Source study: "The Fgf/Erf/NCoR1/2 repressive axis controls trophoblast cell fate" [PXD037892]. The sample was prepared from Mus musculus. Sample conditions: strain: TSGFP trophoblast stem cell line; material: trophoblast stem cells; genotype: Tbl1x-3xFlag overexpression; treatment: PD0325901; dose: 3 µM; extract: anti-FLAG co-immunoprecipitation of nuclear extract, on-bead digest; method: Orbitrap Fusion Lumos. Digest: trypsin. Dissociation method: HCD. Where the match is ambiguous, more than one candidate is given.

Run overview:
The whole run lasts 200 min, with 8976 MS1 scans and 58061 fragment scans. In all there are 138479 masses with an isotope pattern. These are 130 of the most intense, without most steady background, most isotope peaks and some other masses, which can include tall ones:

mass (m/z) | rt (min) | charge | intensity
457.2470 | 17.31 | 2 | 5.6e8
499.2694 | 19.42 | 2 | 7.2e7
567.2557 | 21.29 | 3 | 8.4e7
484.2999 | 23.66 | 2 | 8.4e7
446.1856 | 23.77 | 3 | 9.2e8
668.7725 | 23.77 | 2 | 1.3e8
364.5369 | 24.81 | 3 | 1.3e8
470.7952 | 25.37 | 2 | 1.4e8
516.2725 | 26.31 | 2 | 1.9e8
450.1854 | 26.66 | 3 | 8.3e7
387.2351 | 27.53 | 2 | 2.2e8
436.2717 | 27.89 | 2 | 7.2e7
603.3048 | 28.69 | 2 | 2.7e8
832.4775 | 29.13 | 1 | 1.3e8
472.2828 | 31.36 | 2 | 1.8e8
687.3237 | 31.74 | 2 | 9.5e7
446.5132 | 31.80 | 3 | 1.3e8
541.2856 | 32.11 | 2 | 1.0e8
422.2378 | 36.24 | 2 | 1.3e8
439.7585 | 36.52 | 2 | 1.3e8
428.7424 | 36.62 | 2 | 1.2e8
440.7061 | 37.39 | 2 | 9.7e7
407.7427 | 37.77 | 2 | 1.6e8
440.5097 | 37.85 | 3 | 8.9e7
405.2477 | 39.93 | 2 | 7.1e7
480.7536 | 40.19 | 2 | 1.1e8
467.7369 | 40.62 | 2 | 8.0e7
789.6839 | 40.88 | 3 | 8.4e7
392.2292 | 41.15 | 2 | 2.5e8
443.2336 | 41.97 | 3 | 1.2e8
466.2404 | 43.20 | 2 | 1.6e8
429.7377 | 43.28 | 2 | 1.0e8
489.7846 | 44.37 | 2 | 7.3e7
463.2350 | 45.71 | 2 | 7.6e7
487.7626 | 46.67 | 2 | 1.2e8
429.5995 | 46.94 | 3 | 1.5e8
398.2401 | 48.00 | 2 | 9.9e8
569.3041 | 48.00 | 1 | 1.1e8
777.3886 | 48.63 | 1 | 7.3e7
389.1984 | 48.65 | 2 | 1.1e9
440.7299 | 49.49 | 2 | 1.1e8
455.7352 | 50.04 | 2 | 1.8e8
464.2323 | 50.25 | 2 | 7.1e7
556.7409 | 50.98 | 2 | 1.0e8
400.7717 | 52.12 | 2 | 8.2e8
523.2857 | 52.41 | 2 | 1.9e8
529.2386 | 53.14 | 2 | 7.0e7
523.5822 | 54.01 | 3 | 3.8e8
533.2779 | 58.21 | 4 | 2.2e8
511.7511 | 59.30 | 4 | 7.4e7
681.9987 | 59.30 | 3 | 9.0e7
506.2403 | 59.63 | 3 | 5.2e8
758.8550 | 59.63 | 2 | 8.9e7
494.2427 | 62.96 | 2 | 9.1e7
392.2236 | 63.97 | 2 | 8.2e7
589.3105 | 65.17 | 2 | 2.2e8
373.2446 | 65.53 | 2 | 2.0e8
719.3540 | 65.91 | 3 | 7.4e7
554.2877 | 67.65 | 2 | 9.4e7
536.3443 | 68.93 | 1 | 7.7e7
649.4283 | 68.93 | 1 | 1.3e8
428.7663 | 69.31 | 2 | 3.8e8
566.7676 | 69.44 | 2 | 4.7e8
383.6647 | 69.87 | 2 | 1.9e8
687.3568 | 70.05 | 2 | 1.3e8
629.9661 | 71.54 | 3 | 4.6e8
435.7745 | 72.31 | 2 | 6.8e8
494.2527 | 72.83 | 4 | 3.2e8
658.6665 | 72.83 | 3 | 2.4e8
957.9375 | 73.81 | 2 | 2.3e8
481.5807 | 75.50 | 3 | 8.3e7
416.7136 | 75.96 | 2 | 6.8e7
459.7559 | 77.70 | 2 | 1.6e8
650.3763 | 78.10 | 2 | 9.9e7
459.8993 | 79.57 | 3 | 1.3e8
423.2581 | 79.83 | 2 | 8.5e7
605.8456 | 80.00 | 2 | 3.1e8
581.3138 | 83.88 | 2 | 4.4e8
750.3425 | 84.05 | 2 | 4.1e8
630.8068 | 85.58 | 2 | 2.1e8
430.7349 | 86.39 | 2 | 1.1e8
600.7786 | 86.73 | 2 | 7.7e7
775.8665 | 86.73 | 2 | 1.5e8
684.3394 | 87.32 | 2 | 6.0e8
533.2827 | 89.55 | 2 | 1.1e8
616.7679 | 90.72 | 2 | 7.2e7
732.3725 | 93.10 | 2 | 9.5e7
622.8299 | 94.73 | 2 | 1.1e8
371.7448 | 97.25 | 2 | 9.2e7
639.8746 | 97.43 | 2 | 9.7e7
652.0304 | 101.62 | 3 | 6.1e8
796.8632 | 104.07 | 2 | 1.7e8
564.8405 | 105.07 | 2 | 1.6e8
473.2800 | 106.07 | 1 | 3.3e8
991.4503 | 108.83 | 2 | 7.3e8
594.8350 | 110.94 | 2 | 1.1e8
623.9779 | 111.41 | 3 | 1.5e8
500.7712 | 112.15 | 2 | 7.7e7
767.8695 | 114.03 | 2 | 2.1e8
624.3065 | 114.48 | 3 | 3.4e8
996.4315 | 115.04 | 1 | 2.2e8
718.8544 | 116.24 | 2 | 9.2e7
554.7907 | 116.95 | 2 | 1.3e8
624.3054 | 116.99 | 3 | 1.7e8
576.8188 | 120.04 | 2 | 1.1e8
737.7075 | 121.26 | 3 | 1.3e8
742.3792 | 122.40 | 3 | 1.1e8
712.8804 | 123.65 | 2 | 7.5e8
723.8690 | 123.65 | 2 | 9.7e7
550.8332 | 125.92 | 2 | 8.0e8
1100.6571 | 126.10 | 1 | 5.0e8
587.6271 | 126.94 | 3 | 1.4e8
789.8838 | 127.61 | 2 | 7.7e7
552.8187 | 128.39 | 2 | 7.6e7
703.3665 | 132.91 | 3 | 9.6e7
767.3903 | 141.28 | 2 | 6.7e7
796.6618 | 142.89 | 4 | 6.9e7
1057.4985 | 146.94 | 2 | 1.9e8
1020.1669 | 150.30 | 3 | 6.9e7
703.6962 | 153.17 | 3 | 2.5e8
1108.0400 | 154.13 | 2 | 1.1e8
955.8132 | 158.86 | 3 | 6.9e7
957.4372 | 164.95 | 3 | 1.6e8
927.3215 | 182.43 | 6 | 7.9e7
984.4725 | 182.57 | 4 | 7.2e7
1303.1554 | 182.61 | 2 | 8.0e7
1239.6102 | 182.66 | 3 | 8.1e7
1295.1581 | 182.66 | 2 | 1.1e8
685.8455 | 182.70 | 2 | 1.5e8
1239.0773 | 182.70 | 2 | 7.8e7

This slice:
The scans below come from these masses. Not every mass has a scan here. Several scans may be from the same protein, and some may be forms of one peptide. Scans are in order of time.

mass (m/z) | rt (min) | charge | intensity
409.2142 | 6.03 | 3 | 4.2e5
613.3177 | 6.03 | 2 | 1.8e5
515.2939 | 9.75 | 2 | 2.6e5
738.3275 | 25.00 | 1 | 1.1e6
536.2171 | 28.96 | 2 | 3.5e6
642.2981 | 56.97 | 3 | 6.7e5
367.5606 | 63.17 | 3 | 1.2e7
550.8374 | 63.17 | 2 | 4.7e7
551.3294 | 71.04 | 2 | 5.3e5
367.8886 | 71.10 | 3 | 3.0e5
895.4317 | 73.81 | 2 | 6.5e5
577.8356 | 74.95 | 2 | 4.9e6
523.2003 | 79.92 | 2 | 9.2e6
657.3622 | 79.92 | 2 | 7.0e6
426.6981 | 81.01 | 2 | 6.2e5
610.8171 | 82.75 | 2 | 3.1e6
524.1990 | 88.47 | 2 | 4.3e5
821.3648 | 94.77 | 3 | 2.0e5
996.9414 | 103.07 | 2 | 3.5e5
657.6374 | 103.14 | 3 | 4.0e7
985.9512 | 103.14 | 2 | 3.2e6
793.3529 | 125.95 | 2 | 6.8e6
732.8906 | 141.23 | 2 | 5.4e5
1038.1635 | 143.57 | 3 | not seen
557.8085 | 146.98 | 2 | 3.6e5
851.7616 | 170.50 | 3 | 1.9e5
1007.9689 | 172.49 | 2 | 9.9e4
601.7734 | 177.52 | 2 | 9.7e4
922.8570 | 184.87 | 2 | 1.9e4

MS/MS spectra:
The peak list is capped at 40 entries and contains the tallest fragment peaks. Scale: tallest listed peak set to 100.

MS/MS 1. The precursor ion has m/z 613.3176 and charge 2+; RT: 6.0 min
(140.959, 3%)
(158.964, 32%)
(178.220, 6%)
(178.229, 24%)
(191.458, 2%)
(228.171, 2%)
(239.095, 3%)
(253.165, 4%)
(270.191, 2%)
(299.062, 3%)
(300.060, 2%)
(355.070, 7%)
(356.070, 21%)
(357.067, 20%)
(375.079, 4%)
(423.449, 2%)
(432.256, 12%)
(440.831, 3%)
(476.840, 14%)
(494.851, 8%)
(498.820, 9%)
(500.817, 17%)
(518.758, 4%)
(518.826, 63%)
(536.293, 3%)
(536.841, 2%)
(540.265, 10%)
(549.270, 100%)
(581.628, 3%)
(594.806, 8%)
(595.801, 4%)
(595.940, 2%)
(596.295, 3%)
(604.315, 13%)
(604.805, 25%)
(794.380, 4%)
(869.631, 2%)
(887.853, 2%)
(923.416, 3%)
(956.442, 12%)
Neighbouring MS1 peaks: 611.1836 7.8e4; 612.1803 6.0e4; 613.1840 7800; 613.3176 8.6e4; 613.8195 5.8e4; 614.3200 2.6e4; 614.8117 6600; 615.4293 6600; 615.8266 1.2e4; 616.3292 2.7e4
Fragment annotation: 432.26 [y3 +ERK], 956.44 [y7], 270.19 [b2 +LR], 536.29 [b4 +HE], 794.38 [b6 +EE], 923.42 [b7 +E], 540.27 [b8++ +R], 253.17 [b2-NH3], 604.32 [parent-H2O++], 604.81 [parent-NH3++]
Peptide call: LRHEEEERK
Chance of being right: 0.98
Alternative assignments: n/a
Source protein: GRB10-interacting GYF protein 2 (Gigyf2, Q6Y7W8)

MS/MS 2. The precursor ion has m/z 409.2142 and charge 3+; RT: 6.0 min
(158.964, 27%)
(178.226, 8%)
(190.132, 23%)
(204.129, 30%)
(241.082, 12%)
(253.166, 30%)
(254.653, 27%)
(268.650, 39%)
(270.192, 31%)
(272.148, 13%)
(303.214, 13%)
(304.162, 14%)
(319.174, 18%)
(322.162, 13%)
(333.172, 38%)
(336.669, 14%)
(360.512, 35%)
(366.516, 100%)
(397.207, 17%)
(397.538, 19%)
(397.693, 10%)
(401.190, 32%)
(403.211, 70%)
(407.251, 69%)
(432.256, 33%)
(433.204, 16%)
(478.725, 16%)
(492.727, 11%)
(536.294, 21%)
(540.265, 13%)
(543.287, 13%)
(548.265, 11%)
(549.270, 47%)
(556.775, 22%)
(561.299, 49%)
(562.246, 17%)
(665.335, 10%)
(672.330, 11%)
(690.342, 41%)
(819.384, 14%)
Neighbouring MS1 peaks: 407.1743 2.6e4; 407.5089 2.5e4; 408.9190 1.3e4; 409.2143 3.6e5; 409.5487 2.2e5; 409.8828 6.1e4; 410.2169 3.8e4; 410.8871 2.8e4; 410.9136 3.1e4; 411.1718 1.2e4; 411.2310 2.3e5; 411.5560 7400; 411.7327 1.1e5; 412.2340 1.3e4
Same neutral mass as scan 1, in a different charge state and at about the same time. The peaks in common include scan 1's b2, b4, b8++ and y3.
Fragment annotation: 303.21 [y2 +RK], 432.26 [y3 +E], 561.30 [y4 +E], 690.34 [y5 +E], 819.38 [y6 +E], 478.73 [y7++ +H], 556.78 [y8++ +R], 270.19 [b2 +LR], 407.25 [b3 +H], 204.13 [b3++], 536.29 [b4 +E], 268.65 [b4++], 665.34 [b5 +E], 333.17 [b5++], 397.69 [b6++ +E], 540.27 [b8++ +ER], 543.29 [y4-H2O], 272.15 [y4-H2O++], 672.33 [y5-H2O], 336.67 [y5-H2O++], 401.19 [y6-H2O++], 548.27 [y8-NH3++], 253.17 [b2-NH3], 403.21 [parent-H2O+++]
Peptide call: LRHEEEERK
Chance of being right: 0.99
Alternative assignments: n/a
Source protein: GRB10-interacting GYF protein 2 (Gigyf2, Q6Y7W8)

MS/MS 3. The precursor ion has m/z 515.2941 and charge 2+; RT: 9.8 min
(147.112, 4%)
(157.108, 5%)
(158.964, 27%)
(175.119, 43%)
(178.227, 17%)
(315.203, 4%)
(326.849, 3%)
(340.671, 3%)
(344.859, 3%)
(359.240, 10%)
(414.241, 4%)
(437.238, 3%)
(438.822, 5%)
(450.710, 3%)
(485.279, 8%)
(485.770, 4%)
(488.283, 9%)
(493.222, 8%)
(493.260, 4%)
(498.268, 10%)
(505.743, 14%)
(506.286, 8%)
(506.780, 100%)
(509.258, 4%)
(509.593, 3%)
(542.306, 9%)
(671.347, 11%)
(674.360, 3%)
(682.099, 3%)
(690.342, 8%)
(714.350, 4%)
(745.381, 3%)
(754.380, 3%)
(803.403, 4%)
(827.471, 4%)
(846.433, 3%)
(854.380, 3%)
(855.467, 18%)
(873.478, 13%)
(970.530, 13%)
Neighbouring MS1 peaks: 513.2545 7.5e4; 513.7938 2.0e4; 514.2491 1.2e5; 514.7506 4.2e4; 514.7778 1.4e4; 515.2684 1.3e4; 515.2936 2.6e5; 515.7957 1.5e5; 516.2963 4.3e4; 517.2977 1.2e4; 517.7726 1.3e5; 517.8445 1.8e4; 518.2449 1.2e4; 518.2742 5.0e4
Fragment annotation: 175.12 [y1 +R], 359.24 [y3 +AL], 488.28 [y4 +E], 745.38 [y6 +QE], 873.48 [y7 +K], 437.24 [y7++], 542.31 [b4], 671.35 [b5 +E], 855.47 [b7 +AL], 157.11 [y1-H2O], 827.47 [a7], 506.29 [parent-H2O++], 506.78 [parent-NH3++]
Peptide call: RKQEEALR
Chance of being right: 0.98
Alternative assignments: n/a
Source protein: GRB10-interacting GYF protein 2 (Gigyf2, Q6Y7W8)

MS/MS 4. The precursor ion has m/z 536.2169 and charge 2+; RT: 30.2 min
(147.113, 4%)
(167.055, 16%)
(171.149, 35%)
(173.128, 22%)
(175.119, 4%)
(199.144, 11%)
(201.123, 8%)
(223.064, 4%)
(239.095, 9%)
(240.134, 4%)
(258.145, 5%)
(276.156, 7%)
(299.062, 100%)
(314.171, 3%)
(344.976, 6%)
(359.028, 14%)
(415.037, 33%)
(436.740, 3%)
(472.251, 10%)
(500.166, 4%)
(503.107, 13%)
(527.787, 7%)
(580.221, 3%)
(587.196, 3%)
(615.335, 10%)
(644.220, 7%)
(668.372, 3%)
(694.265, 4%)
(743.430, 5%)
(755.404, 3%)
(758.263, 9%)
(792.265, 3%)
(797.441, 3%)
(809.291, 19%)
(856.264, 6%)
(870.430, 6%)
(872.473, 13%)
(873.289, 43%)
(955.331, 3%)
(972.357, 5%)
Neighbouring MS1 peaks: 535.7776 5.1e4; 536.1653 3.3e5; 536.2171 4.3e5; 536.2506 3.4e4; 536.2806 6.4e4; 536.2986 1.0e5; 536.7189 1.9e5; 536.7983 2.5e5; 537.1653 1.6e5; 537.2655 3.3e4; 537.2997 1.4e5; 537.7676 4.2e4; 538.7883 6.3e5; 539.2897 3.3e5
Fragment annotation: none
Peptide call: no reliable match

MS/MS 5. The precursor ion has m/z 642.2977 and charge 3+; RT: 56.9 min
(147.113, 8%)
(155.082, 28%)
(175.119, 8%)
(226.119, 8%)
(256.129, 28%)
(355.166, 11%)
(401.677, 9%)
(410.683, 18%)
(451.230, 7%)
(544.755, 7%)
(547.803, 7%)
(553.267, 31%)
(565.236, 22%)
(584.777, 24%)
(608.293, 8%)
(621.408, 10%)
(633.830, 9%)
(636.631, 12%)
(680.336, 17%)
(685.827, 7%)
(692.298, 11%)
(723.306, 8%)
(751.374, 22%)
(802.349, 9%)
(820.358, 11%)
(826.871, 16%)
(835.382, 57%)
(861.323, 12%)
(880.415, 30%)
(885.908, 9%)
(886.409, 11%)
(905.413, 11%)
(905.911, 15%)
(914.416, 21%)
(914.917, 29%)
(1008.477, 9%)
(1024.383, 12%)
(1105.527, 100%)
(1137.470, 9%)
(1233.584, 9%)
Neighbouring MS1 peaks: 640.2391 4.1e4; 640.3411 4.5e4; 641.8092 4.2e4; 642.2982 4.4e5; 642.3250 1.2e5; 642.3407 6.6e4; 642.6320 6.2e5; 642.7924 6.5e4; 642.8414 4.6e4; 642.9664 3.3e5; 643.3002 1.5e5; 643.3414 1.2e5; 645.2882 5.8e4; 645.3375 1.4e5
Fragment annotation: 175.12 [y1 +R], 451.23 [y3 +FE], 226.12 [y3++], 680.34 [y5 +TQ], 751.37 [y6 +A], 880.42 [y7 +E], 1008.48 [y8 +Q], 1105.53 [y9 +P], 553.27 [y9++], 1233.58 [y10 +Q], 685.83 [y11++ +H], 835.38 [y14++ +PSD], 885.91 [y15++ +T], 914.42 [y16++ +G], 155.08 [b2 +PG], 256.13 [b3 +T], 692.30 [b7], 820.36 [b8 +Q], 410.68 [b8++], 544.76 [y9-NH3++], 608.29 [y10-H2O++], 826.87 [y14-NH3++], 905.41 [y16-H2O++], 905.91 [y16-NH3++], 802.35 [b8-H2O], 401.68 [b8-H2O++], 565.24 [PSDHQ internal], 886.41 [y15++ iso1], 914.92 [y16++ iso1]
Peptide call: PGTPSDHQPQEATQFER
Chance of being right: 0.99
Alternative assignments: n/a
Source protein: GRB10-interacting GYF protein 2 (Gigyf2, Q6Y7W8)

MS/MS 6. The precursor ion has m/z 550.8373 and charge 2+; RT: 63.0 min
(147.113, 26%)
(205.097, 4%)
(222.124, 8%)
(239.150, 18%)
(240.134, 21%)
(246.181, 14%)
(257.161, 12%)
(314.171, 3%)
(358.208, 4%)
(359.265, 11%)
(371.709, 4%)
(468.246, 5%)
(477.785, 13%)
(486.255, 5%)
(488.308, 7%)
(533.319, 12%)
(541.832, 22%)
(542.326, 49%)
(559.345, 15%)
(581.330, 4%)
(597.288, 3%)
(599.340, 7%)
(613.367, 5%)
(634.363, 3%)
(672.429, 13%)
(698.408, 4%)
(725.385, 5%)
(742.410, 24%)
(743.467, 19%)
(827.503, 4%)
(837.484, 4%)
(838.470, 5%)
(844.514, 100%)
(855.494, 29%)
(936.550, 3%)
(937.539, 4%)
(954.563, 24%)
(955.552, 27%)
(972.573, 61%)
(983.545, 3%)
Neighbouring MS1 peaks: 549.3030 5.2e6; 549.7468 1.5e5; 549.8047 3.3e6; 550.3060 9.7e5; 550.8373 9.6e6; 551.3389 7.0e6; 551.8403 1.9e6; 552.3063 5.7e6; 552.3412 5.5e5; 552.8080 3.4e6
Fragment annotation: 147.11 [y1 +K], 246.18 [y2 +V], 359.27 [y3 +L], 488.31 [y4 +E], 559.35 [y5 +A], 672.43 [y6 +L], 743.47 [y7 +A], 844.51 [y8 +T], 972.57 [y9 +Q], 257.16 [b2 +KQ], 358.21 [b3 +T], 542.33 [b5 +AL], 613.37 [b6 +A], 742.41 [b7 +E], 371.71 [b7++], 855.49 [b8 +L], 954.56 [b9 +V], 477.79 [b9++], 955.55 [y9-NH3], 239.15 [b2-H2O], 240.13 [b2-NH3], 725.39 [b7-NH3], 837.48 [b8-H2O], 838.47 [b8-NH3], 936.55 [b9-H2O], 937.54 [b9-NH3], 827.50 [a8], 541.83 [parent-H2O++], 314.17 [LAE internal]
Peptide call: KQTALAELVK
Chance of being right: 0.99
Alternative assignments: n/a
Source protein: Albumin (Alb, P07724)

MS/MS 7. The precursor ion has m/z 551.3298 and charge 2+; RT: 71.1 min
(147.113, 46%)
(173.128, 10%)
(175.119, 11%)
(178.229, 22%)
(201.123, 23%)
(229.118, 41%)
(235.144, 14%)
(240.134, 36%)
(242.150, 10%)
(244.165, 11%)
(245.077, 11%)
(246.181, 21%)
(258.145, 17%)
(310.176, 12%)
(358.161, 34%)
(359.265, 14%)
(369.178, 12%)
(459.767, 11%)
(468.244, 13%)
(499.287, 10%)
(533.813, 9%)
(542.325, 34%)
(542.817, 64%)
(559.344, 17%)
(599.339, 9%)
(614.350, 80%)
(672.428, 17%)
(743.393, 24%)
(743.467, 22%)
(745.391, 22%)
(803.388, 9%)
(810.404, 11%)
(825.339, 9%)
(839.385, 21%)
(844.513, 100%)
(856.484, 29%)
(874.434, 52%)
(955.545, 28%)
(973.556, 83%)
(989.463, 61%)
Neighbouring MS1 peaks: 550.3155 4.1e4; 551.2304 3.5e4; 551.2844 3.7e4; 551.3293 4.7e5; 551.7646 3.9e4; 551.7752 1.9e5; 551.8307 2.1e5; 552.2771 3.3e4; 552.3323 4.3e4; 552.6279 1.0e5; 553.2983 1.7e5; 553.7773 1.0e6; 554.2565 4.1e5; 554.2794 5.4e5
Against scan 6, this peptide measures about 0.98 Da heavier. The peaks in common include scan 6's y1, y2, y3, y5, y6, y7 and y8. Shifted by that mass: scan 6's b2 to 258.15, b6 to 614.35, b7 to 743.39, b8 to 856.48, b9 to 955.55.
Fragment annotation: 147.11 [y1 +K], 246.18 [y2 +V], 359.27 [y3 +L], 559.34 [y5 +AE], 672.43 [y6 +L], 743.47 [y7 +A], 844.51 [y8 +T], 973.56 [y9 +Q(+0.98)], 258.15 [b2 +KQ(+0.98)], 614.35 [b6], 743.39 [b7 +E], 856.48 [b8 +L], 955.55 [b9 +V], 240.13 [b2-H2O], 542.33 [parent-H2O++], 542.82 [parent-NH3++]
Peptide call: KQ(+0.98)TALAELVK
Chance of being right: 0.99
Alternative assignments: n/a
Source protein: Albumin (Alb, P07724)

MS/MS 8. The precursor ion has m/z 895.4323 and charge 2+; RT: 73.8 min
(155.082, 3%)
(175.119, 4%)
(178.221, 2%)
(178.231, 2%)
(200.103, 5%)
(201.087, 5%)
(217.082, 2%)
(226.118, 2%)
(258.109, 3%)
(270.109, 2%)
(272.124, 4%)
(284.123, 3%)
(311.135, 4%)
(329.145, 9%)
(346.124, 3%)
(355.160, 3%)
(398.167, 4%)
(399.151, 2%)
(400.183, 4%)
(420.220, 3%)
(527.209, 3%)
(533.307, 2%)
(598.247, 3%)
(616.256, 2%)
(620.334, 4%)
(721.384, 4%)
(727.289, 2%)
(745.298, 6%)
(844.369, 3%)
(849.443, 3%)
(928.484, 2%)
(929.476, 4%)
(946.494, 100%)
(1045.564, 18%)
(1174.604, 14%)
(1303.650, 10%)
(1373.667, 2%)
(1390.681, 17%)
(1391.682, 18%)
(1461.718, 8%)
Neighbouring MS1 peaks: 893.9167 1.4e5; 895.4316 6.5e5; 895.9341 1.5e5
Fragment annotation: 175.12 [y1 +R], 420.22 [y4 +SSA], 533.31 [y5 +L], 620.33 [y6 +S], 721.38 [y7 +T], 849.44 [y8 +Q], 946.49 [y9 +P], 1045.56 [y10 +V], 1174.60 [y11 +E], 1303.65 [y12 +E], 1390.68 [y13 +S], 1461.72 [y14 +A], 200.10 [b3 +AGA], 329.15 [b4 +E], 400.18 [b5 +A], 616.26 [b7 +SE], 745.30 [b8 +E], 844.37 [b9 +V], 928.48 [y9-H2O], 929.48 [y9-NH3], 311.14 [b4-H2O], 598.25 [b7-H2O], 727.29 [b8-H2O], 201.09 [AE internal], 217.08 [SE internal], 226.12 [PQ internal], 258.11 [GAE internal], 272.12 [AEA internal], 346.12 [SEE internal], 1391.68 [y13 iso1]
Peptide call: AGAEASEEVPQTSLSSAR
Chance of being right: 0.99
Alternative assignments: n/a
Source protein: GRB10-interacting GYF protein 2 (Gigyf2, Q6Y7W8)

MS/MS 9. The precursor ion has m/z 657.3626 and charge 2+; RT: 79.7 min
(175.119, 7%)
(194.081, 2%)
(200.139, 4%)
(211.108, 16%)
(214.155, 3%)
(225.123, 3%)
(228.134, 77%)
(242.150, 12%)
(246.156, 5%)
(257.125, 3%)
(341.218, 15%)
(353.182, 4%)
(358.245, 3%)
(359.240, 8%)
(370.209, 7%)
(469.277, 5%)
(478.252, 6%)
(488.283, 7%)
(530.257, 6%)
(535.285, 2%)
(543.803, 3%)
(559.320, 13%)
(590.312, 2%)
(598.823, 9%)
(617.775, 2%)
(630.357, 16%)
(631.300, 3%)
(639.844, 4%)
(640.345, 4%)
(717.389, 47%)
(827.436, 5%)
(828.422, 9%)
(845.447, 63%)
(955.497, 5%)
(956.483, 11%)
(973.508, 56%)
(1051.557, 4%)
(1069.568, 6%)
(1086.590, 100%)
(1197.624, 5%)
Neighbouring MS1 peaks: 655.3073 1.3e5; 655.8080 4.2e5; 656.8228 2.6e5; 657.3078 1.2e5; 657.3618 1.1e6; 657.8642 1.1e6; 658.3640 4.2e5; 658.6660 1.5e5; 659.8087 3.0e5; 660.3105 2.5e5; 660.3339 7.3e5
Fragment annotation: 175.12 [y1 +R], 246.16 [y2 +A], 359.24 [y3 +I], 1086.59 [y9], 543.80 [y9++], 228.13 [b2 +(+42.01)-GK], 1069.57 [y9-NH3], 535.29 [y9-NH3++], 211.11 [b2-NH3], 200.14 [a2]
Peptide call: (+42.01)-GKEEEIARIAR
Chance of being right: 0.50
Alternative assignments: n/a
Source protein: Transcription elongation factor A protein 2 (Tcea2, Q9QVN7), if the peptide is right

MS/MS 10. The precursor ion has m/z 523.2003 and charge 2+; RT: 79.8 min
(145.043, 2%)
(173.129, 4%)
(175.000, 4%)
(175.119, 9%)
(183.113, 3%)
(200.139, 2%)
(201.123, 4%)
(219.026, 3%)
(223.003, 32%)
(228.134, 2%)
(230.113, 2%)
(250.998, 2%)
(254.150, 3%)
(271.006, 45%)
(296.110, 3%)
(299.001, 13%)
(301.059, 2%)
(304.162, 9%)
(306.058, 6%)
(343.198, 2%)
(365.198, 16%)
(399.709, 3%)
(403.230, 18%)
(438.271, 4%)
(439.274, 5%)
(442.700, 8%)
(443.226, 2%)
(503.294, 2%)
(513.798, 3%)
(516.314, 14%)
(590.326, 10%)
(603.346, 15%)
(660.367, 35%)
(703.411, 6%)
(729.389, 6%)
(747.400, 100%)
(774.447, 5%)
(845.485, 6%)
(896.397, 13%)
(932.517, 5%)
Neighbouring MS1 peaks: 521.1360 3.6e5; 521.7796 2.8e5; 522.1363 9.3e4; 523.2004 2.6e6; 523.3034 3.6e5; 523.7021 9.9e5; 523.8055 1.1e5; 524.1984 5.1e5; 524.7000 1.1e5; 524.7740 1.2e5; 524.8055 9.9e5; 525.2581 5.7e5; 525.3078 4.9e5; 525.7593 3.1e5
Fragment annotation: 175.12 [y1 +R], 304.16 [y2 +E], 403.23 [y3 +V], 516.31 [y4 +L], 603.35 [y5 +S], 660.37 [y6 +G], 747.40 [y7 +S], 896.40 [y8 +C(+45.99)], 299.00 [b2 +C(+45.99)C(+45.99)], 729.39 [y7-H2O], 365.20 [y7-H2O++], 271.01 [a2], 173.13 [SL-CO internal], 183.11 [SL-H2O internal], 201.12 [SL internal]
Peptide call: C(+45.99)C(+45.99)SGSLVER
Chance of being right: 0.99
Alternative assignments: n/a
Source protein: Albumin (Alb, P07724)

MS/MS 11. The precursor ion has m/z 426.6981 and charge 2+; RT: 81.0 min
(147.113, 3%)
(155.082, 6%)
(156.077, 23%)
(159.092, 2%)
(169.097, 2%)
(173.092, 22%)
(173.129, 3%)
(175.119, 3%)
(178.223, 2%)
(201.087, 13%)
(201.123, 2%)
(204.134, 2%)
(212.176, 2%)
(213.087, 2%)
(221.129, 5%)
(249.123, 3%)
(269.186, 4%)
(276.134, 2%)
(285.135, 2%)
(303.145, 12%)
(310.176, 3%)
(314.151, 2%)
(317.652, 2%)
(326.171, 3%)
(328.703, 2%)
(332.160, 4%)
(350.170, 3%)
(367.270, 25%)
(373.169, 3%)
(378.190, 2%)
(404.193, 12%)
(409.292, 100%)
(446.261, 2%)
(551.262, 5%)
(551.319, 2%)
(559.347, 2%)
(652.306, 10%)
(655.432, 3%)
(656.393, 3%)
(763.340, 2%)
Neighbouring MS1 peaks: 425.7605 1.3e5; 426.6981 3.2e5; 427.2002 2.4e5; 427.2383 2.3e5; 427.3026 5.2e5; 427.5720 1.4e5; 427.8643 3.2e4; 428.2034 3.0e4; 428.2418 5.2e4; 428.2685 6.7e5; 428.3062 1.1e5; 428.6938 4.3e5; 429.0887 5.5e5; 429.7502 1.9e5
Fragment annotation: 156.08 [y1 +H], 303.15 [y2 +F], 404.19 [y3 +T], 551.26 [y4 +F], 276.13 [y4++], 652.31 [y5 +T], 201.09 [b2 +AE], 285.14 [y2-H2O], 317.65 [y5-H2O++], 763.34 [y6-H2O], 173.09 [a2], 332.16 [TFT-H2O internal], 350.17 [TFT internal]
Peptide call: AETFTFH
Chance of being right: 0.99
Alternative assignments: n/a
Source protein: Albumin (Alb, P07724)

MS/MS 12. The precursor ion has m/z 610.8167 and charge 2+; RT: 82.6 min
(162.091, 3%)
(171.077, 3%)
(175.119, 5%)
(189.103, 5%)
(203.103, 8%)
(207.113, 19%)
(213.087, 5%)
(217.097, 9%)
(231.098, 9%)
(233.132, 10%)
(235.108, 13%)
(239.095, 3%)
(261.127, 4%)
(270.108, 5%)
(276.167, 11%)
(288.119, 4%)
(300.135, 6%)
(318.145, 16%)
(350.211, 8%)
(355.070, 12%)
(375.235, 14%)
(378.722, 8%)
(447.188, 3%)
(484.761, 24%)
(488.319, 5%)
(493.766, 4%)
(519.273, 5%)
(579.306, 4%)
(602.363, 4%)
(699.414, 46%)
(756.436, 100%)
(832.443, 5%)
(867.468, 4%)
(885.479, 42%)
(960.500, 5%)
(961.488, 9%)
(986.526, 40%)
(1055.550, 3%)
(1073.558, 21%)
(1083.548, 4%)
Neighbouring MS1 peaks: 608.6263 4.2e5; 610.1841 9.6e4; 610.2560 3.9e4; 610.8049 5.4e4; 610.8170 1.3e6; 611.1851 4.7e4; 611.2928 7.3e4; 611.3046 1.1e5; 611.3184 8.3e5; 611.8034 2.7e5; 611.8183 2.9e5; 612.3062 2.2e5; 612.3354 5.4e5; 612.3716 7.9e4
Fragment annotation: 175.12 [y1 +R], 276.17 [y2 +T], 375.24 [y3 +V], 488.32 [y4 +L], 602.36 [y5 +N], 699.41 [y6 +P], 350.21 [y6++], 756.44 [y7 +G], 378.72 [y7++], 885.48 [y8 +E], 986.53 [y9 +T], 493.77 [y9++], 1073.56 [y10 +S], 235.11 [b2 +FS], 867.47 [y8-H2O], 484.76 [y9-H2O++], 1055.55 [y10-H2O], 217.10 [b2-H2O], 318.15 [b3-H2O], 447.19 [b4-H2O], 207.11 [a2], 203.10 [TE-CO internal], 213.09 [TE-H2O internal], 231.10 [TE internal], 270.11 [TEG-H2O internal], 288.12 [TEG internal]
Peptide call: FSTEGPNLVTR
Chance of being right: 0.99
Alternative assignments: n/a
Source protein: Albumin (Alb, P07724)

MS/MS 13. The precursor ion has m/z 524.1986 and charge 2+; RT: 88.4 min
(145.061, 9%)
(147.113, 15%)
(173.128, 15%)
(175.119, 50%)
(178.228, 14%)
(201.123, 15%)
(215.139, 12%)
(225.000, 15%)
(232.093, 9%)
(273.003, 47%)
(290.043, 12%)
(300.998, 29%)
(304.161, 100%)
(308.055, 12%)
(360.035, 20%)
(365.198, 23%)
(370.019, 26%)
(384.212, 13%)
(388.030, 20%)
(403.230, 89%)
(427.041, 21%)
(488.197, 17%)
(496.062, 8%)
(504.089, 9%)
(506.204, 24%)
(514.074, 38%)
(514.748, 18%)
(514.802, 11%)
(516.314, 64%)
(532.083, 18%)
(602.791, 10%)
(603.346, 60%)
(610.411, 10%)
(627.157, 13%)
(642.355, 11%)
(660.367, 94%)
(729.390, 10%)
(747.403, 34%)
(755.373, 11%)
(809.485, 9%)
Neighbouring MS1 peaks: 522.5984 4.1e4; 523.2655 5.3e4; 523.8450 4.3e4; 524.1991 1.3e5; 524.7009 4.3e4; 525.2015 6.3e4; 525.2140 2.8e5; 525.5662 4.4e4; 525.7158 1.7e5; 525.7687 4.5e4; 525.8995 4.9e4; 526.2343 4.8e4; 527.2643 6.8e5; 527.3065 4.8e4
Against scan 10, the neutral mass is about 2.00 Da heavier. The peaks in common include that scan's y1, y2, y3, y4, y5, y6 and y7. Moved by the same mass: scan 10's b2 to 301.00.
Fragment annotation: 175.12 [y1 +R], 304.16 [y2 +E], 403.23 [y3 +V], 516.31 [y4 +L], 603.35 [y5 +S], 660.37 [y6 +G], 747.40 [y7 +S], 301.00 [b2 +C(+47.98)C(+45.99)], 388.03 [b3 +S], 532.08 [b5 +GS], 642.36 [y6-H2O], 729.39 [y7-H2O], 365.20 [y7-H2O++], 370.02 [b3-H2O], 427.04 [b4-H2O], 514.07 [b5-H2O], 627.16 [b6-H2O], 273.00 [a2], 360.04 [a3], 504.09 [a5], 145.06 [SG internal], 173.13 [SL-CO internal], 201.12 [SL internal], 232.09 [SGS internal]
Peptide call: C(+47.98)C(+45.99)SGSLVER
Chance of being right: 0.90
Alternative assignments: n/a
Source protein: Albumin (Alb, P07724)

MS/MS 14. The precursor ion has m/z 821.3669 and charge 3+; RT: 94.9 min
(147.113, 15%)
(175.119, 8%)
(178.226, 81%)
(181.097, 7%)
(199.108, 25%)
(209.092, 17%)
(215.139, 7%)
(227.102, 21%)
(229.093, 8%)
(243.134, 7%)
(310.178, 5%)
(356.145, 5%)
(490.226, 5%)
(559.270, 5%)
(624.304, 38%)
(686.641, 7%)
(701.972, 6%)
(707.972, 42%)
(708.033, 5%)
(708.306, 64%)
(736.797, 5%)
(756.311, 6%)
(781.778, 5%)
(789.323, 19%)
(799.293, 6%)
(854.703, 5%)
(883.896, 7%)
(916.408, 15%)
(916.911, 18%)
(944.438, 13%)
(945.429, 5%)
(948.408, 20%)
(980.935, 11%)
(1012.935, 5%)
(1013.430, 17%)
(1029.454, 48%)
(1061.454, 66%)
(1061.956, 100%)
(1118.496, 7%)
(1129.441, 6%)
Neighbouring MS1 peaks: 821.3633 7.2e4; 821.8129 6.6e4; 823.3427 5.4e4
Fragment annotation: 175.12 [y1 +R], 490.23 [y4 +GEE], 944.44 [y8], 624.30 [y10++ +FR], 948.41 [y15++], 1012.94 [y16++ +E], 1061.45 [y17++ +P], 707.97 [y17+++], 227.10 [b2 +EP], 916.41 [y15-CH4SO++], 980.94 [y16-CH4SO++], 1029.45 [y17-CH4SO++], 209.09 [b2-H2O], 199.11 [a2], 356.15 [PEE internal], 708.31 [y17+++ iso1], 916.91 [y15-CH4SO++ iso1], 1013.43 [y16++ iso1], 1061.96 [y17++ iso1]
Peptide call: EPIPEEQEM(+15.99)DFRPVEEGEER picked at isotope +1
Chance of being right: 0.90
Alternative assignments: n/a
Source protein: GRB10-interacting GYF protein 2 (Gigyf2, Q6Y7W8)

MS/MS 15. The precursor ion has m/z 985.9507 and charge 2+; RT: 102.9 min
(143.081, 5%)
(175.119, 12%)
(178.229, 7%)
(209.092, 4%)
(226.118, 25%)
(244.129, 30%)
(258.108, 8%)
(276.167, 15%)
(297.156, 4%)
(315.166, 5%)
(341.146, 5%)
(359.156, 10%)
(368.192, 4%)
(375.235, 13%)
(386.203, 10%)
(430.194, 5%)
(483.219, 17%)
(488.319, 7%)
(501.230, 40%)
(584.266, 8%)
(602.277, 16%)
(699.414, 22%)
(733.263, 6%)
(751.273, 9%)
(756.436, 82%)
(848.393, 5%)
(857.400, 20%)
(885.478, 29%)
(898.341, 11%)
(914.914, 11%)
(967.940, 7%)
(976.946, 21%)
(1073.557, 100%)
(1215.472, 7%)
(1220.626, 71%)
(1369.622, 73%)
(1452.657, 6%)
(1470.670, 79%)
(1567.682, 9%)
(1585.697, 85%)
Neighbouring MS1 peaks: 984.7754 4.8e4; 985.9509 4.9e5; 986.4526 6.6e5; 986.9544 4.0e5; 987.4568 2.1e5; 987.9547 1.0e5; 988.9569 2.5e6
Against scan 12, the neutral mass is about 750.27 Da heavier. The peaks in common include that scan's y1, y2, y3, y4, y6, y7, y8 and y10.
Fragment annotation: 175.12 [y1 +R], 276.17 [y2 +T], 375.24 [y3 +V], 488.32 [y4 +L], 699.41 [y6 +PN], 756.44 [y7 +G], 885.48 [y8 +E], 1073.56 [y10 +ST], 1220.63 [y11 +F], 1369.62 [y12 +C(+45.99)], 1470.67 [y13 +T], 1585.70 [y14 +D], 857.40 [y15++ +K], 914.91 [y16++ +D], 143.08 [b2 +AA], 258.11 [b3 +D], 386.20 [b4 +K], 501.23 [b5 +D], 602.28 [b6 +T], 751.27 [b7 +C(+45.99)], 898.34 [b8 +F], 1215.47 [b11 +STE], 1452.66 [y13-H2O], 1567.68 [y14-H2O], 848.39 [y15-H2O++], 368.19 [b4-H2O], 483.22 [b5-H2O], 584.27 [b6-H2O], 733.26 [b7-H2O], 976.95 [parent-H2O++], 244.13 [DK internal], 315.17 [ADK internal], 359.16 [DKD internal], 430.19 [ADKD internal]
Peptide call: AADKDTC(+45.99)FSTEGPNLVTR
Chance of being right: 0.99
Alternative assignments: n/a
Source protein: Albumin (Alb, P07724)

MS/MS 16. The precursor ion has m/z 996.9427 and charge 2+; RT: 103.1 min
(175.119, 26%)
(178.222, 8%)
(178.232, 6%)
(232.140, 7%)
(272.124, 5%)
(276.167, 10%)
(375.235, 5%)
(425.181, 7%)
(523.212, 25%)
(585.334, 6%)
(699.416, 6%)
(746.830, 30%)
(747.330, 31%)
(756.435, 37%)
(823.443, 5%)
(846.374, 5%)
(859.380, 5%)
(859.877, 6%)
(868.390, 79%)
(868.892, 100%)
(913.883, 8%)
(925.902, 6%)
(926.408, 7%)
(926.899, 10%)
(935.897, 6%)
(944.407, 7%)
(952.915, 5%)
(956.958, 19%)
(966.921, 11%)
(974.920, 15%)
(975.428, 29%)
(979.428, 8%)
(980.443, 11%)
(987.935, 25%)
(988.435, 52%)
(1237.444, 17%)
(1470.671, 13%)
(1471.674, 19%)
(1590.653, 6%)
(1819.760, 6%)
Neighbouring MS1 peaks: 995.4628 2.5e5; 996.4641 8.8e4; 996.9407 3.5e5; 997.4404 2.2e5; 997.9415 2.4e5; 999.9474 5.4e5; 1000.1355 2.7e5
Fragment annotation: 175.12 [y1 +R], 276.17 [y2 +T], 375.24 [y3 +V], 699.42 [y6 +PNL], 756.44 [y7 +G], 1470.67 [y13], 925.90 [y16++ +D(+21.98)KD], 523.21 [b5], 1237.44 [b11], 585.33 [y5-NH3], 952.92 [y17-NH3++], 987.94 [parent-H2O++], 988.44 [parent-NH3++], 926.41 [y16++ iso1], 1471.67 [y13 iso1]
Peptide call: AADKDTC(+45.99)FSTEGPNLVTR + a sodium ion in place of a proton (+21.982 Da) (site open)
Chance of being right: 0.40
Alternative assignments: n/a
Source protein: Albumin (Alb, P07724), if the peptide is right

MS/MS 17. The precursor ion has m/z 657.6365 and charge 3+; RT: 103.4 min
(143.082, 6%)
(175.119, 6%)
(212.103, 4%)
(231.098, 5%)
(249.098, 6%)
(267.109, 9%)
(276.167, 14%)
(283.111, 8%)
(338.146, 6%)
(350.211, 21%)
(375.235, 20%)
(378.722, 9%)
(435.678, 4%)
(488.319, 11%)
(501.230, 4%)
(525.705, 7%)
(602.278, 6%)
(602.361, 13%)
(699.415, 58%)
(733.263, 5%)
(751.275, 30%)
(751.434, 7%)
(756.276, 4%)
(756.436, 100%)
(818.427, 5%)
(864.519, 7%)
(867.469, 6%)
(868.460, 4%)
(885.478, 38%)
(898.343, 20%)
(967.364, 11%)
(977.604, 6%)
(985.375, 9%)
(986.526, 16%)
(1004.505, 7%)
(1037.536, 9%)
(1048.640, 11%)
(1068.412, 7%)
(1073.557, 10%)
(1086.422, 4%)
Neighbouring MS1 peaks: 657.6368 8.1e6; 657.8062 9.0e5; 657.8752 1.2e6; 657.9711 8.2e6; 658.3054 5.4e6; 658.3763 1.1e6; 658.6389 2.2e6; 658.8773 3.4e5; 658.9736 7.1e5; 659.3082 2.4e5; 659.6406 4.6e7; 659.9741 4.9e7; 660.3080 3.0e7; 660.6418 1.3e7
The same neutral mass as scan 15, at another charge and at about the same time. Recurring here: that scan's y1, y2, y3, y4, y6, y7, y8 and y10.
Fragment annotation: 175.12 [y1 +R], 276.17 [y2 +T], 375.24 [y3 +V], 488.32 [y4 +L], 602.36 [y5 +N], 699.42 [y6 +P], 350.21 [y6++], 756.44 [y7 +G], 378.72 [y7++], 885.48 [y8 +E], 986.53 [y9 +T], 1073.56 [y10 +S], 143.08 [b2 +AA], 501.23 [b5 +DKD], 602.28 [b6 +T], 751.28 [b7 +C(+45.99)], 898.34 [b8 +F], 985.38 [b9 +S], 1086.42 [b10 +T], 867.47 [y8-H2O], 868.46 [y8-NH3], 733.26 [b7-H2O], 967.36 [b9-H2O], 1068.41 [b10-H2O], 212.10 [PN internal], 231.10 [TE internal]
Peptide call: AADKDTC(+45.99)FSTEGPNLVTR
Chance of being right: 0.99
Alternative assignments: n/a
Source protein: Albumin (Alb, P07724)

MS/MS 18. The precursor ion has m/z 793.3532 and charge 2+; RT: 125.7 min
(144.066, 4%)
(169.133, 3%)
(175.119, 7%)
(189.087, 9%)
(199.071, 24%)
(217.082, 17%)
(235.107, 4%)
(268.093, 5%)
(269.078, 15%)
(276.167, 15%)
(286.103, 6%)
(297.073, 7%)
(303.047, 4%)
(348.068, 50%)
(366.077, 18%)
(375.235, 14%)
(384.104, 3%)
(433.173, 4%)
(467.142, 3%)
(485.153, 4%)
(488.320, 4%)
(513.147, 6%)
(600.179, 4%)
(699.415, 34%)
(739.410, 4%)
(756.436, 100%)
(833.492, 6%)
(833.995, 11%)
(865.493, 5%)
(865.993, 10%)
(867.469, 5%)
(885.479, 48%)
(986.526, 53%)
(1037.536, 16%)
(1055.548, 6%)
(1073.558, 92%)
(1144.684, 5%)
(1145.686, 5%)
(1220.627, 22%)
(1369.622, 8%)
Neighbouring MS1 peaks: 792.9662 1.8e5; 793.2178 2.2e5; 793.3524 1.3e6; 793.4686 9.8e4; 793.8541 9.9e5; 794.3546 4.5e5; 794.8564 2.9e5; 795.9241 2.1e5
Compared with scan 12, this peptide measures about 365.07 Da heavier. Shared peaks include scan 12's y2, y3, y4, y6, y7, y8, y9 and y10. Shifted by that mass: that scan's b2 to 600.18 (b5 here).
Fragment annotation: 175.12 [y1 +R], 276.17 [y2 +T], 375.24 [y3 +V], 488.32 [y4 +L], 699.42 [y6 +PN], 756.44 [y7 +G], 885.48 [y8 +E], 986.53 [y9 +T], 1073.56 [y10 +S], 1220.63 [y11 +F], 1369.62 [y12 +C(+45.99)], 217.08 [b2 +DT], 366.08 [b3 +C(+45.99)], 513.15 [b4 +F], 600.18 [b5 +S], 739.41 [y7-NH3], 867.47 [y8-H2O], 1055.55 [y10-H2O], 199.07 [b2-H2O], 348.07 [b3-H2O], 189.09 [a2], 485.15 [a4], 235.11 [FS internal], 269.08 [C(+45.99)F-CO internal], 297.07 [C(+45.99)F internal], 384.10 [C(+45.99)FS internal]
Peptide call: DTC(+45.99)FSTEGPNLVTR
Chance of being right: 0.99
Alternative assignments: n/a
Source protein: Albumin (Alb, P07724)

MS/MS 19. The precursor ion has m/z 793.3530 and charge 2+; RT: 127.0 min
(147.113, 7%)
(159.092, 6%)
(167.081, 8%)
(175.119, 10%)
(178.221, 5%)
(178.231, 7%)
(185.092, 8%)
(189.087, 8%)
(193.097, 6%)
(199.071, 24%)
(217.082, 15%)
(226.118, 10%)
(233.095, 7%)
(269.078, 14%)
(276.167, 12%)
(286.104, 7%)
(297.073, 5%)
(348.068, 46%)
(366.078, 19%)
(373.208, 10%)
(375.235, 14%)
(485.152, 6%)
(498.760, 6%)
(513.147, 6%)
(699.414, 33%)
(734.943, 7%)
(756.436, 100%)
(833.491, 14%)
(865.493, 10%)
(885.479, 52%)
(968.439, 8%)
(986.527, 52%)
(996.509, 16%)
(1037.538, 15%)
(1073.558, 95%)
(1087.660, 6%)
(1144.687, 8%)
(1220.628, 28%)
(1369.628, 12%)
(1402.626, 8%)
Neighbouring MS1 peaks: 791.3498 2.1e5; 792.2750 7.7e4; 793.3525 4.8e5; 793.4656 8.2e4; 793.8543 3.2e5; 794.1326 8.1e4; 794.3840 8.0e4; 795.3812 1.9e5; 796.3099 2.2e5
The same precursor as scan 18. The peaks in common include scan 18's y3, y6, y7, y8, y9, y10, y11 and y12.
Fragment annotation: 175.12 [y1 +R], 276.17 [y2 +T], 375.24 [y3 +V], 699.41 [y6 +PNL], 756.44 [y7 +G], 885.48 [y8 +E], 986.53 [y9 +T], 1073.56 [y10 +S], 1220.63 [y11 +F], 1369.63 [y12 +C(+45.99)], 217.08 [b2 +DT], 366.08 [b3 +C(+45.99)], 513.15 [b4 +F], 199.07 [b2-H2O], 348.07 [b3-H2O], 189.09 [a2], 485.15 [a4], 269.08 [C(+45.99)F-CO internal], 297.07 [C(+45.99)F internal]
Peptide call: DTC(+45.99)FSTEGPNLVTR
Chance of being right: 0.99
Alternative assignments: n/a
Source protein: Albumin (Alb, P07724)

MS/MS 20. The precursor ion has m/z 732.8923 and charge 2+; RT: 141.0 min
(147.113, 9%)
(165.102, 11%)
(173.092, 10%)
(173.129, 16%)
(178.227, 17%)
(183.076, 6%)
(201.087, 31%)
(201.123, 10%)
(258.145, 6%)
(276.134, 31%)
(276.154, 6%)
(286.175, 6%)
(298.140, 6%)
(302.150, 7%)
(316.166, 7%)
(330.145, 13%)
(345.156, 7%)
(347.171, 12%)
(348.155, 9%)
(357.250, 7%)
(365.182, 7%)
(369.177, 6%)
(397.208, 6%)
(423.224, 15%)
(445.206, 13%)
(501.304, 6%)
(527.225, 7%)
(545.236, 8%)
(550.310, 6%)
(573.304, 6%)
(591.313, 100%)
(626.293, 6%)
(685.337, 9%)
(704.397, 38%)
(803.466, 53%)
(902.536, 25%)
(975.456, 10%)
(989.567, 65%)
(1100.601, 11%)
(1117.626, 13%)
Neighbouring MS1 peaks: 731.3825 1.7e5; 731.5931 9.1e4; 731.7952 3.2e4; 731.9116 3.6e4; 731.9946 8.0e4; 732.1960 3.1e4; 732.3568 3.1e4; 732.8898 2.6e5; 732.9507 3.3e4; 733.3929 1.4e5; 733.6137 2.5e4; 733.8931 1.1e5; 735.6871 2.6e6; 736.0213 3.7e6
Fragment annotation: 147.11 [y1 +K], 276.15 [y2 +E], 423.22 [y3 +F], 591.31 [y5 +PA], 704.40 [y6 +L], 803.47 [y7 +V], 902.54 [y8 +V], 989.57 [y9 +S], 1117.63 [y10 +Q], 201.09 [b2 +EA], 348.16 [b3 +F], 258.15 [y2-H2O], 573.30 [y5-H2O], 1100.60 [y10-NH3], 550.31 [y10-H2O++], 183.08 [b2-H2O], 330.15 [b3-H2O], 545.24 [b5-H2O], 173.09 [a2], 276.13 [FQ internal], 286.18 [SVV internal], 316.17 [PAF internal], 347.17 [AFQ internal], 445.21 [PAFE internal]
Peptide call: EAFQSVVLPAFEK
Chance of being right: 0.99
Alternative assignments: n/a
Source protein: Enhancer of mRNA-decapping protein 4 (Edc4, Q3UJB9)

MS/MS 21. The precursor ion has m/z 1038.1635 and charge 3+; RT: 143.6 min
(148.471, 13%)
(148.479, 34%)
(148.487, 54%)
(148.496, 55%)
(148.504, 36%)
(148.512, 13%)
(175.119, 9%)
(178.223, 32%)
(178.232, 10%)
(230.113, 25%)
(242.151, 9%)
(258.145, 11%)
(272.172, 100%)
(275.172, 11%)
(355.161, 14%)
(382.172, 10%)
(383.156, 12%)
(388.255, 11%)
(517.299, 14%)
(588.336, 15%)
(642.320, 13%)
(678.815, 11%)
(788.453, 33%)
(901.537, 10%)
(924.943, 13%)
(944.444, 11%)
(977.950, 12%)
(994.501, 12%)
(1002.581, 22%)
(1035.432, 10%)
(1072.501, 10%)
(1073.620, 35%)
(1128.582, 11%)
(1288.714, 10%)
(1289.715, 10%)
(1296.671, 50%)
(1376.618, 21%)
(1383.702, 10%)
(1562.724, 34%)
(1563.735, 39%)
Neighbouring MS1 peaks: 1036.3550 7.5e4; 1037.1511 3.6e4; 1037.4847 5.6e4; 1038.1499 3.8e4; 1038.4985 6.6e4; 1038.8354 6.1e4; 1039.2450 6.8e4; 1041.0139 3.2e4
Fragment annotation: 275.17 [y2 +QK], 388.26 [y3 +I], 517.30 [y4 +E], 588.34 [y5 +A], 788.45 [y7 +SL], 901.54 [y8 +L], 1002.58 [y9 +T], 1073.62 [y10 +A], 1288.71 [y12 +SQ], 944.44 [b9], 1072.50 [b10 +Q], 258.15 [y2-NH3], 1289.72 [y12 iso1]
Peptide call: LPSSSTWGQQSNTATC(+45.99)QSQATLSLAEIQK picked at isotope +1
Chance of being right: 0.90
Alternative assignments: n/a
Source protein: GRB10-interacting GYF protein 2 (Gigyf2, Q6Y7W8)

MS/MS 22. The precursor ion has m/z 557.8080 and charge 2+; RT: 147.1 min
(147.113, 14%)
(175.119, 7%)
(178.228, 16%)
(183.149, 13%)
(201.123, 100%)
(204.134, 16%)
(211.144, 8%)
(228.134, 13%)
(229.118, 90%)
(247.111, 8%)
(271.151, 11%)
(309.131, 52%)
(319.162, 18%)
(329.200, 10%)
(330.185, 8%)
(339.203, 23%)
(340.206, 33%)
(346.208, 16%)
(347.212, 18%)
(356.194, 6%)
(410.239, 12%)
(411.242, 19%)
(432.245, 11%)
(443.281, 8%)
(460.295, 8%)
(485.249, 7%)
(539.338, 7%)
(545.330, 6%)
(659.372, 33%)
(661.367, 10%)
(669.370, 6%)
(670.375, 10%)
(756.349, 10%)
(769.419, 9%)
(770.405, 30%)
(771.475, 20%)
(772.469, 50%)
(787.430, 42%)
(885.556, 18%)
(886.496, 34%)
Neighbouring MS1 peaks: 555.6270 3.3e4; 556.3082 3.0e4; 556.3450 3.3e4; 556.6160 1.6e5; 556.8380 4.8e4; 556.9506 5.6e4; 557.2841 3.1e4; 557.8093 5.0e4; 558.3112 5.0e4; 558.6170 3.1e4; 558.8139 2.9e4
Fragment annotation: 147.11 [y1 +K], 204.13 [y2 +G], 319.16 [y3 +D], 432.25 [y4 +L], 545.33 [y5 +L], 659.37 [y6 +N], 787.43 [y7 +Q], 886.50 [y8 +V], 229.12 [b2 +DL], 769.42 [y7-H2O], 770.41 [y7-NH3], 201.12 [a2], 228.13 [VQ internal], 356.19 [QNL internal]
Peptide call: DLVQNLLDGK
Chance of being right: 0.99
Alternative assignments: n/a
Source protein: TATA-box binding protein associated factor 4 (Taf4, E9QAP7)

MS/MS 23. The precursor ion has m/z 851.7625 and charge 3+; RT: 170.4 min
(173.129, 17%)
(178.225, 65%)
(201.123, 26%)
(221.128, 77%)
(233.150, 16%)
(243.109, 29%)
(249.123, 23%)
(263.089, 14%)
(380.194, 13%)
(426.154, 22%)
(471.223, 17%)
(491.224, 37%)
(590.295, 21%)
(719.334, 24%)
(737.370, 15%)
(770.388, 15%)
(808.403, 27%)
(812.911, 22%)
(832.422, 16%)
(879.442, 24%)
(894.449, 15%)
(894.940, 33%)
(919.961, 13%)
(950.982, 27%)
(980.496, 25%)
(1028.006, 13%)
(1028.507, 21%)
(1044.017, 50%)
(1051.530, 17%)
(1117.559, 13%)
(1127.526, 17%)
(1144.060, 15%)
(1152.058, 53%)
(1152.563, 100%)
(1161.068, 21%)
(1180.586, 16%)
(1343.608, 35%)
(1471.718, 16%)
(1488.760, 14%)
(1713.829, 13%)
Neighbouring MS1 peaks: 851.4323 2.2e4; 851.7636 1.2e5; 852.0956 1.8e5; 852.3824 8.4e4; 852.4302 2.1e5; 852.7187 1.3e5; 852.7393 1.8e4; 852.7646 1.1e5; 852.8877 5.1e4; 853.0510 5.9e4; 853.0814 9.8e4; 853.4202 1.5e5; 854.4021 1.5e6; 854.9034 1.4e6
Fragment annotation: 233.15 [y2 +IT], 249.12 [b2 +TF], 491.22 [b4 +NQ], 590.30 [b5 +V], 719.33 [b6 +E], 832.42 [b7 +I], 812.91 [b14++], 894.45 [b15++ +Y], 950.98 [b16++ +L], 1044.02 [b18++ +GE], 1117.56 [b19++ +F], 1161.07 [b20++ +S], 1144.06 [y20-H2O++], 1152.06 [b20-H2O++], 1152.56 [b20-NH3++], 221.13 [a2], 173.13 [SI-CO internal], 201.12 [SI internal], 243.11 [NQ internal], 471.22 [NQVE internal]
Peptide call: TFNQVEIKPEMIGHYLGEFSIT
Chance of being right: 0.99
Alternative assignments: n/a
Source protein: Small ribosomal subunit protein uS19 (Rps15, P62843)

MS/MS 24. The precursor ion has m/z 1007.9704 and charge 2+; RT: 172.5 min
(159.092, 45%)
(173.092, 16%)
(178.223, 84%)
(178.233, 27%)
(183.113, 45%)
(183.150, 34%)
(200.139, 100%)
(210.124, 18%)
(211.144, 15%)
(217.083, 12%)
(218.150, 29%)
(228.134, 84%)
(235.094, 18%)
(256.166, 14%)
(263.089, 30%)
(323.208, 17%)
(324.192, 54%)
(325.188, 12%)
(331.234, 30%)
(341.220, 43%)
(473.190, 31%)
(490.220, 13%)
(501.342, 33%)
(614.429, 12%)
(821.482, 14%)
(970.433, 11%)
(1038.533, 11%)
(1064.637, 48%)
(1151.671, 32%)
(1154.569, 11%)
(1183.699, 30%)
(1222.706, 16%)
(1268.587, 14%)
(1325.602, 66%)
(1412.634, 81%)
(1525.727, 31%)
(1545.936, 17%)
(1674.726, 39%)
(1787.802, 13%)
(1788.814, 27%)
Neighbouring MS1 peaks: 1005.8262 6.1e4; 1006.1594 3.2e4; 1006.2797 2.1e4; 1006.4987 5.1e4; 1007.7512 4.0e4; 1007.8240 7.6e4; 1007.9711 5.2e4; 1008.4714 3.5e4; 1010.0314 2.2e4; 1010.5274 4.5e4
Fragment annotation: 218.15 [y2 +AK], 331.23 [y3 +L], 501.34 [y5 +GI], 614.43 [y6 +I], 1038.53 [y10], 1268.59 [y12 +DD], 1325.60 [y13 +G], 1412.63 [y14 +S], 1525.73 [y15 +L], 1674.73 [y16 +C(+45.99)], 1787.80 [y17 +I], 228.13 [b2 +QV], 341.22 [b3 +I], 490.22 [b4 +C(+45.99)], 210.12 [b2-H2O], 323.21 [b3-H2O], 324.19 [b3-NH3], 473.19 [b4-NH3], 200.14 [a2], 235.09 [IC(+45.99)-CO internal], 263.09 [IC(+45.99) internal], 1788.81 [y17 iso1]
Peptide call: QVIC(+45.99)LSGDDSSTC(+45.99)IGILAK
Chance of being right: 0.99
Alternative assignments: n/a
Source protein: Enhancer of mRNA-decapping protein 4 (Edc4, Q3UJB9)

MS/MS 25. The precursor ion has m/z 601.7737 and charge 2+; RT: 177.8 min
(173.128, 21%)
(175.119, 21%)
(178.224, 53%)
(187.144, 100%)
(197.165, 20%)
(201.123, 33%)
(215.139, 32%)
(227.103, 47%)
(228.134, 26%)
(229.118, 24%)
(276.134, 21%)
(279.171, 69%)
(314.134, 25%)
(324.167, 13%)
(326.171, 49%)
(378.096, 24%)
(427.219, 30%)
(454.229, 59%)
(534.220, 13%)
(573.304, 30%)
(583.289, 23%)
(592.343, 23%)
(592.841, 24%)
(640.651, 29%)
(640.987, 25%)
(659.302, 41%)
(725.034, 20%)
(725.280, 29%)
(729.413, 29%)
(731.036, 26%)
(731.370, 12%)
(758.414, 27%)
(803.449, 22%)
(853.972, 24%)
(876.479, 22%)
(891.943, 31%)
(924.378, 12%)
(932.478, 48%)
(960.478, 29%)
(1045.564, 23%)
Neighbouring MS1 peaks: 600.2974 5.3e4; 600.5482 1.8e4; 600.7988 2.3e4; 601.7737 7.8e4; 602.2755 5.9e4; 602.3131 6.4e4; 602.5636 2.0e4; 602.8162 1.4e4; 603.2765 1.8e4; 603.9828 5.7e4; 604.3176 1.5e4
Fragment annotation: 279.17 [y2 +FL], 201.12 [b2 +TV], 725.28 [b6], 924.38 [b8 +AQ], 173.13 [a2]
Peptide call: TVM(+15.99)DDFAQFL
Chance of being right: 0.60
Alternative assignments: n/a
Source protein: Albumin (Alb, P07724), if the peptide is right

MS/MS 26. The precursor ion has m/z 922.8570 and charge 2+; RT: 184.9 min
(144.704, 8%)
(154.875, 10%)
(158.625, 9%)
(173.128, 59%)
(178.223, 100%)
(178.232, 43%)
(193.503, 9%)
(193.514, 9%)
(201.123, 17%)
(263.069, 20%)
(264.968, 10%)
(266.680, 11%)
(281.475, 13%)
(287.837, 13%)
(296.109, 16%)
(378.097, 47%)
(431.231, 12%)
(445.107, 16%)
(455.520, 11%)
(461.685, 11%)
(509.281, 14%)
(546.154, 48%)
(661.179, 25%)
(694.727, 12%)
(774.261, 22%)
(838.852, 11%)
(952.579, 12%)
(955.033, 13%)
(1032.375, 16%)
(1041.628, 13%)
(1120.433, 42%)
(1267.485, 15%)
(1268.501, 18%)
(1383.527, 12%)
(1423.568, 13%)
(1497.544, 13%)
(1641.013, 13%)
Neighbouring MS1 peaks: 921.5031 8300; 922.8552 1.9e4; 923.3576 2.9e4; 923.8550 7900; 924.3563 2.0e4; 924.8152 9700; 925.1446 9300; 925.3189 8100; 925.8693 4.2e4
Fragment annotation: 296.11 [y2 +C(+45.99)K], 445.11 [y3 +C(+45.99)], 546.15 [y4 +T], 661.18 [y5 +D], 774.26 [y6 +L], 1120.43 [y9 +AQF], 1267.49 [y10 +F], 1497.54 [y12 +DD], 201.12 [b2 +TV], 1032.38 [y8-NH3], 173.13 [a2], 378.10 [M(+15.99)DD internal]
Peptide call: TVM(+15.99)DDFAQFLDTC(+45.99)C(+45.99)K
Chance of being right: 0.99
Alternative assignments: n/a
Source protein: Albumin (Alb, P07724)

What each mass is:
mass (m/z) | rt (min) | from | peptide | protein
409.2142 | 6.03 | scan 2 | LRHEEEERK | Gigyf2
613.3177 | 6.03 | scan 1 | LRHEEEERK | Gigyf2
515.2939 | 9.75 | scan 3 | RKQEEALR | Gigyf2
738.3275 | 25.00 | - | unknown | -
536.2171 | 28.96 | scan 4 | unknown | -
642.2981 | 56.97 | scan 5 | PGTPSDHQPQEATQFER | Gigyf2
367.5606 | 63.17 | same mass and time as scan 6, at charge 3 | KQTALAELVK | Alb
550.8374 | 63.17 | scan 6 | KQTALAELVK | Alb
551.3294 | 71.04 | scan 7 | KQ(+0.98)TALAELVK | Alb
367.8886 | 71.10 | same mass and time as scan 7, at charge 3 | KQ(+0.98)TALAELVK | Alb
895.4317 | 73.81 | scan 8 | AGAEASEEVPQTSLSSAR | Gigyf2
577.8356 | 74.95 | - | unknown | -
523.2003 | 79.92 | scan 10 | C(+45.99)C(+45.99)SGSLVER | Alb
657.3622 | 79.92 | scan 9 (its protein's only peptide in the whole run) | (+42.01)-GKEEEIARIAR (only a guess) | Tcea2, if the peptide is right (rests on one peptide)
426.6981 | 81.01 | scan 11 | AETFTFH | Alb
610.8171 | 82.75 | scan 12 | FSTEGPNLVTR | Alb
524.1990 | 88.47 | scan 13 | C(+47.98)C(+45.99)SGSLVER | Alb
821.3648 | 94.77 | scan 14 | EPIPEEQEM(+15.99)DFRPVEEGEER picked at isotope +1 | Gigyf2
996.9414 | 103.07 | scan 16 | AADKDTC(+45.99)FSTEGPNLVTR + a sodium ion in place of a proton (+21.982 Da) (site open) (only a guess) | Alb, if the peptide is right
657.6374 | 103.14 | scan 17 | AADKDTC(+45.99)FSTEGPNLVTR | Alb
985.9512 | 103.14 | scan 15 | AADKDTC(+45.99)FSTEGPNLVTR | Alb
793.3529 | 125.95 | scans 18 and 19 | DTC(+45.99)FSTEGPNLVTR | Alb
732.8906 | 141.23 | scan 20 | EAFQSVVLPAFEK | Edc4
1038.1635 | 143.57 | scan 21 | LPSSSTWGQQSNTATC(+45.99)QSQATLSLAEIQK picked at isotope +1 | Gigyf2
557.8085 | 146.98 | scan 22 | DLVQNLLDGK | Taf4
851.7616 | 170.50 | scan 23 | TFNQVEIKPEMIGHYLGEFSIT | Rps15
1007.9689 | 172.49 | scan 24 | QVIC(+45.99)LSGDDSSTC(+45.99)IGILAK | Edc4
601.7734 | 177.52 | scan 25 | TVM(+15.99)DDFAQFL (uncertain) | Alb, if the peptide is right
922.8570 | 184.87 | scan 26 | TVM(+15.99)DDFAQFLDTC(+45.99)C(+45.99)K | Alb

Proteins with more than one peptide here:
- Scans 1, 2, 3, 5, 8, 14 and 21: 6 peptides of GRB10-interacting GYF protein 2 (Gigyf2, Q6Y7W8). These scans cover residues 316-335, 363-397, 789-796, 876-884 and 924-952 of its 1291 residues.
- Scans 6, 7, 10, 11, 12, 13, 15, 17, 18, 19 and 26: 7 peptides of Albumin (Alb, P07724). These scans cover residues 500-508, 528-534, 549-558 and 570-602 of its 608 residues. Scans 16 and 25 may belong here too.
- Scans 20 and 24: 2 peptides of Enhancer of mRNA-decapping protein 4 (Edc4, Q3UJB9). These scans cover residues 78-96 and 1121-1133 of its 1406 residues.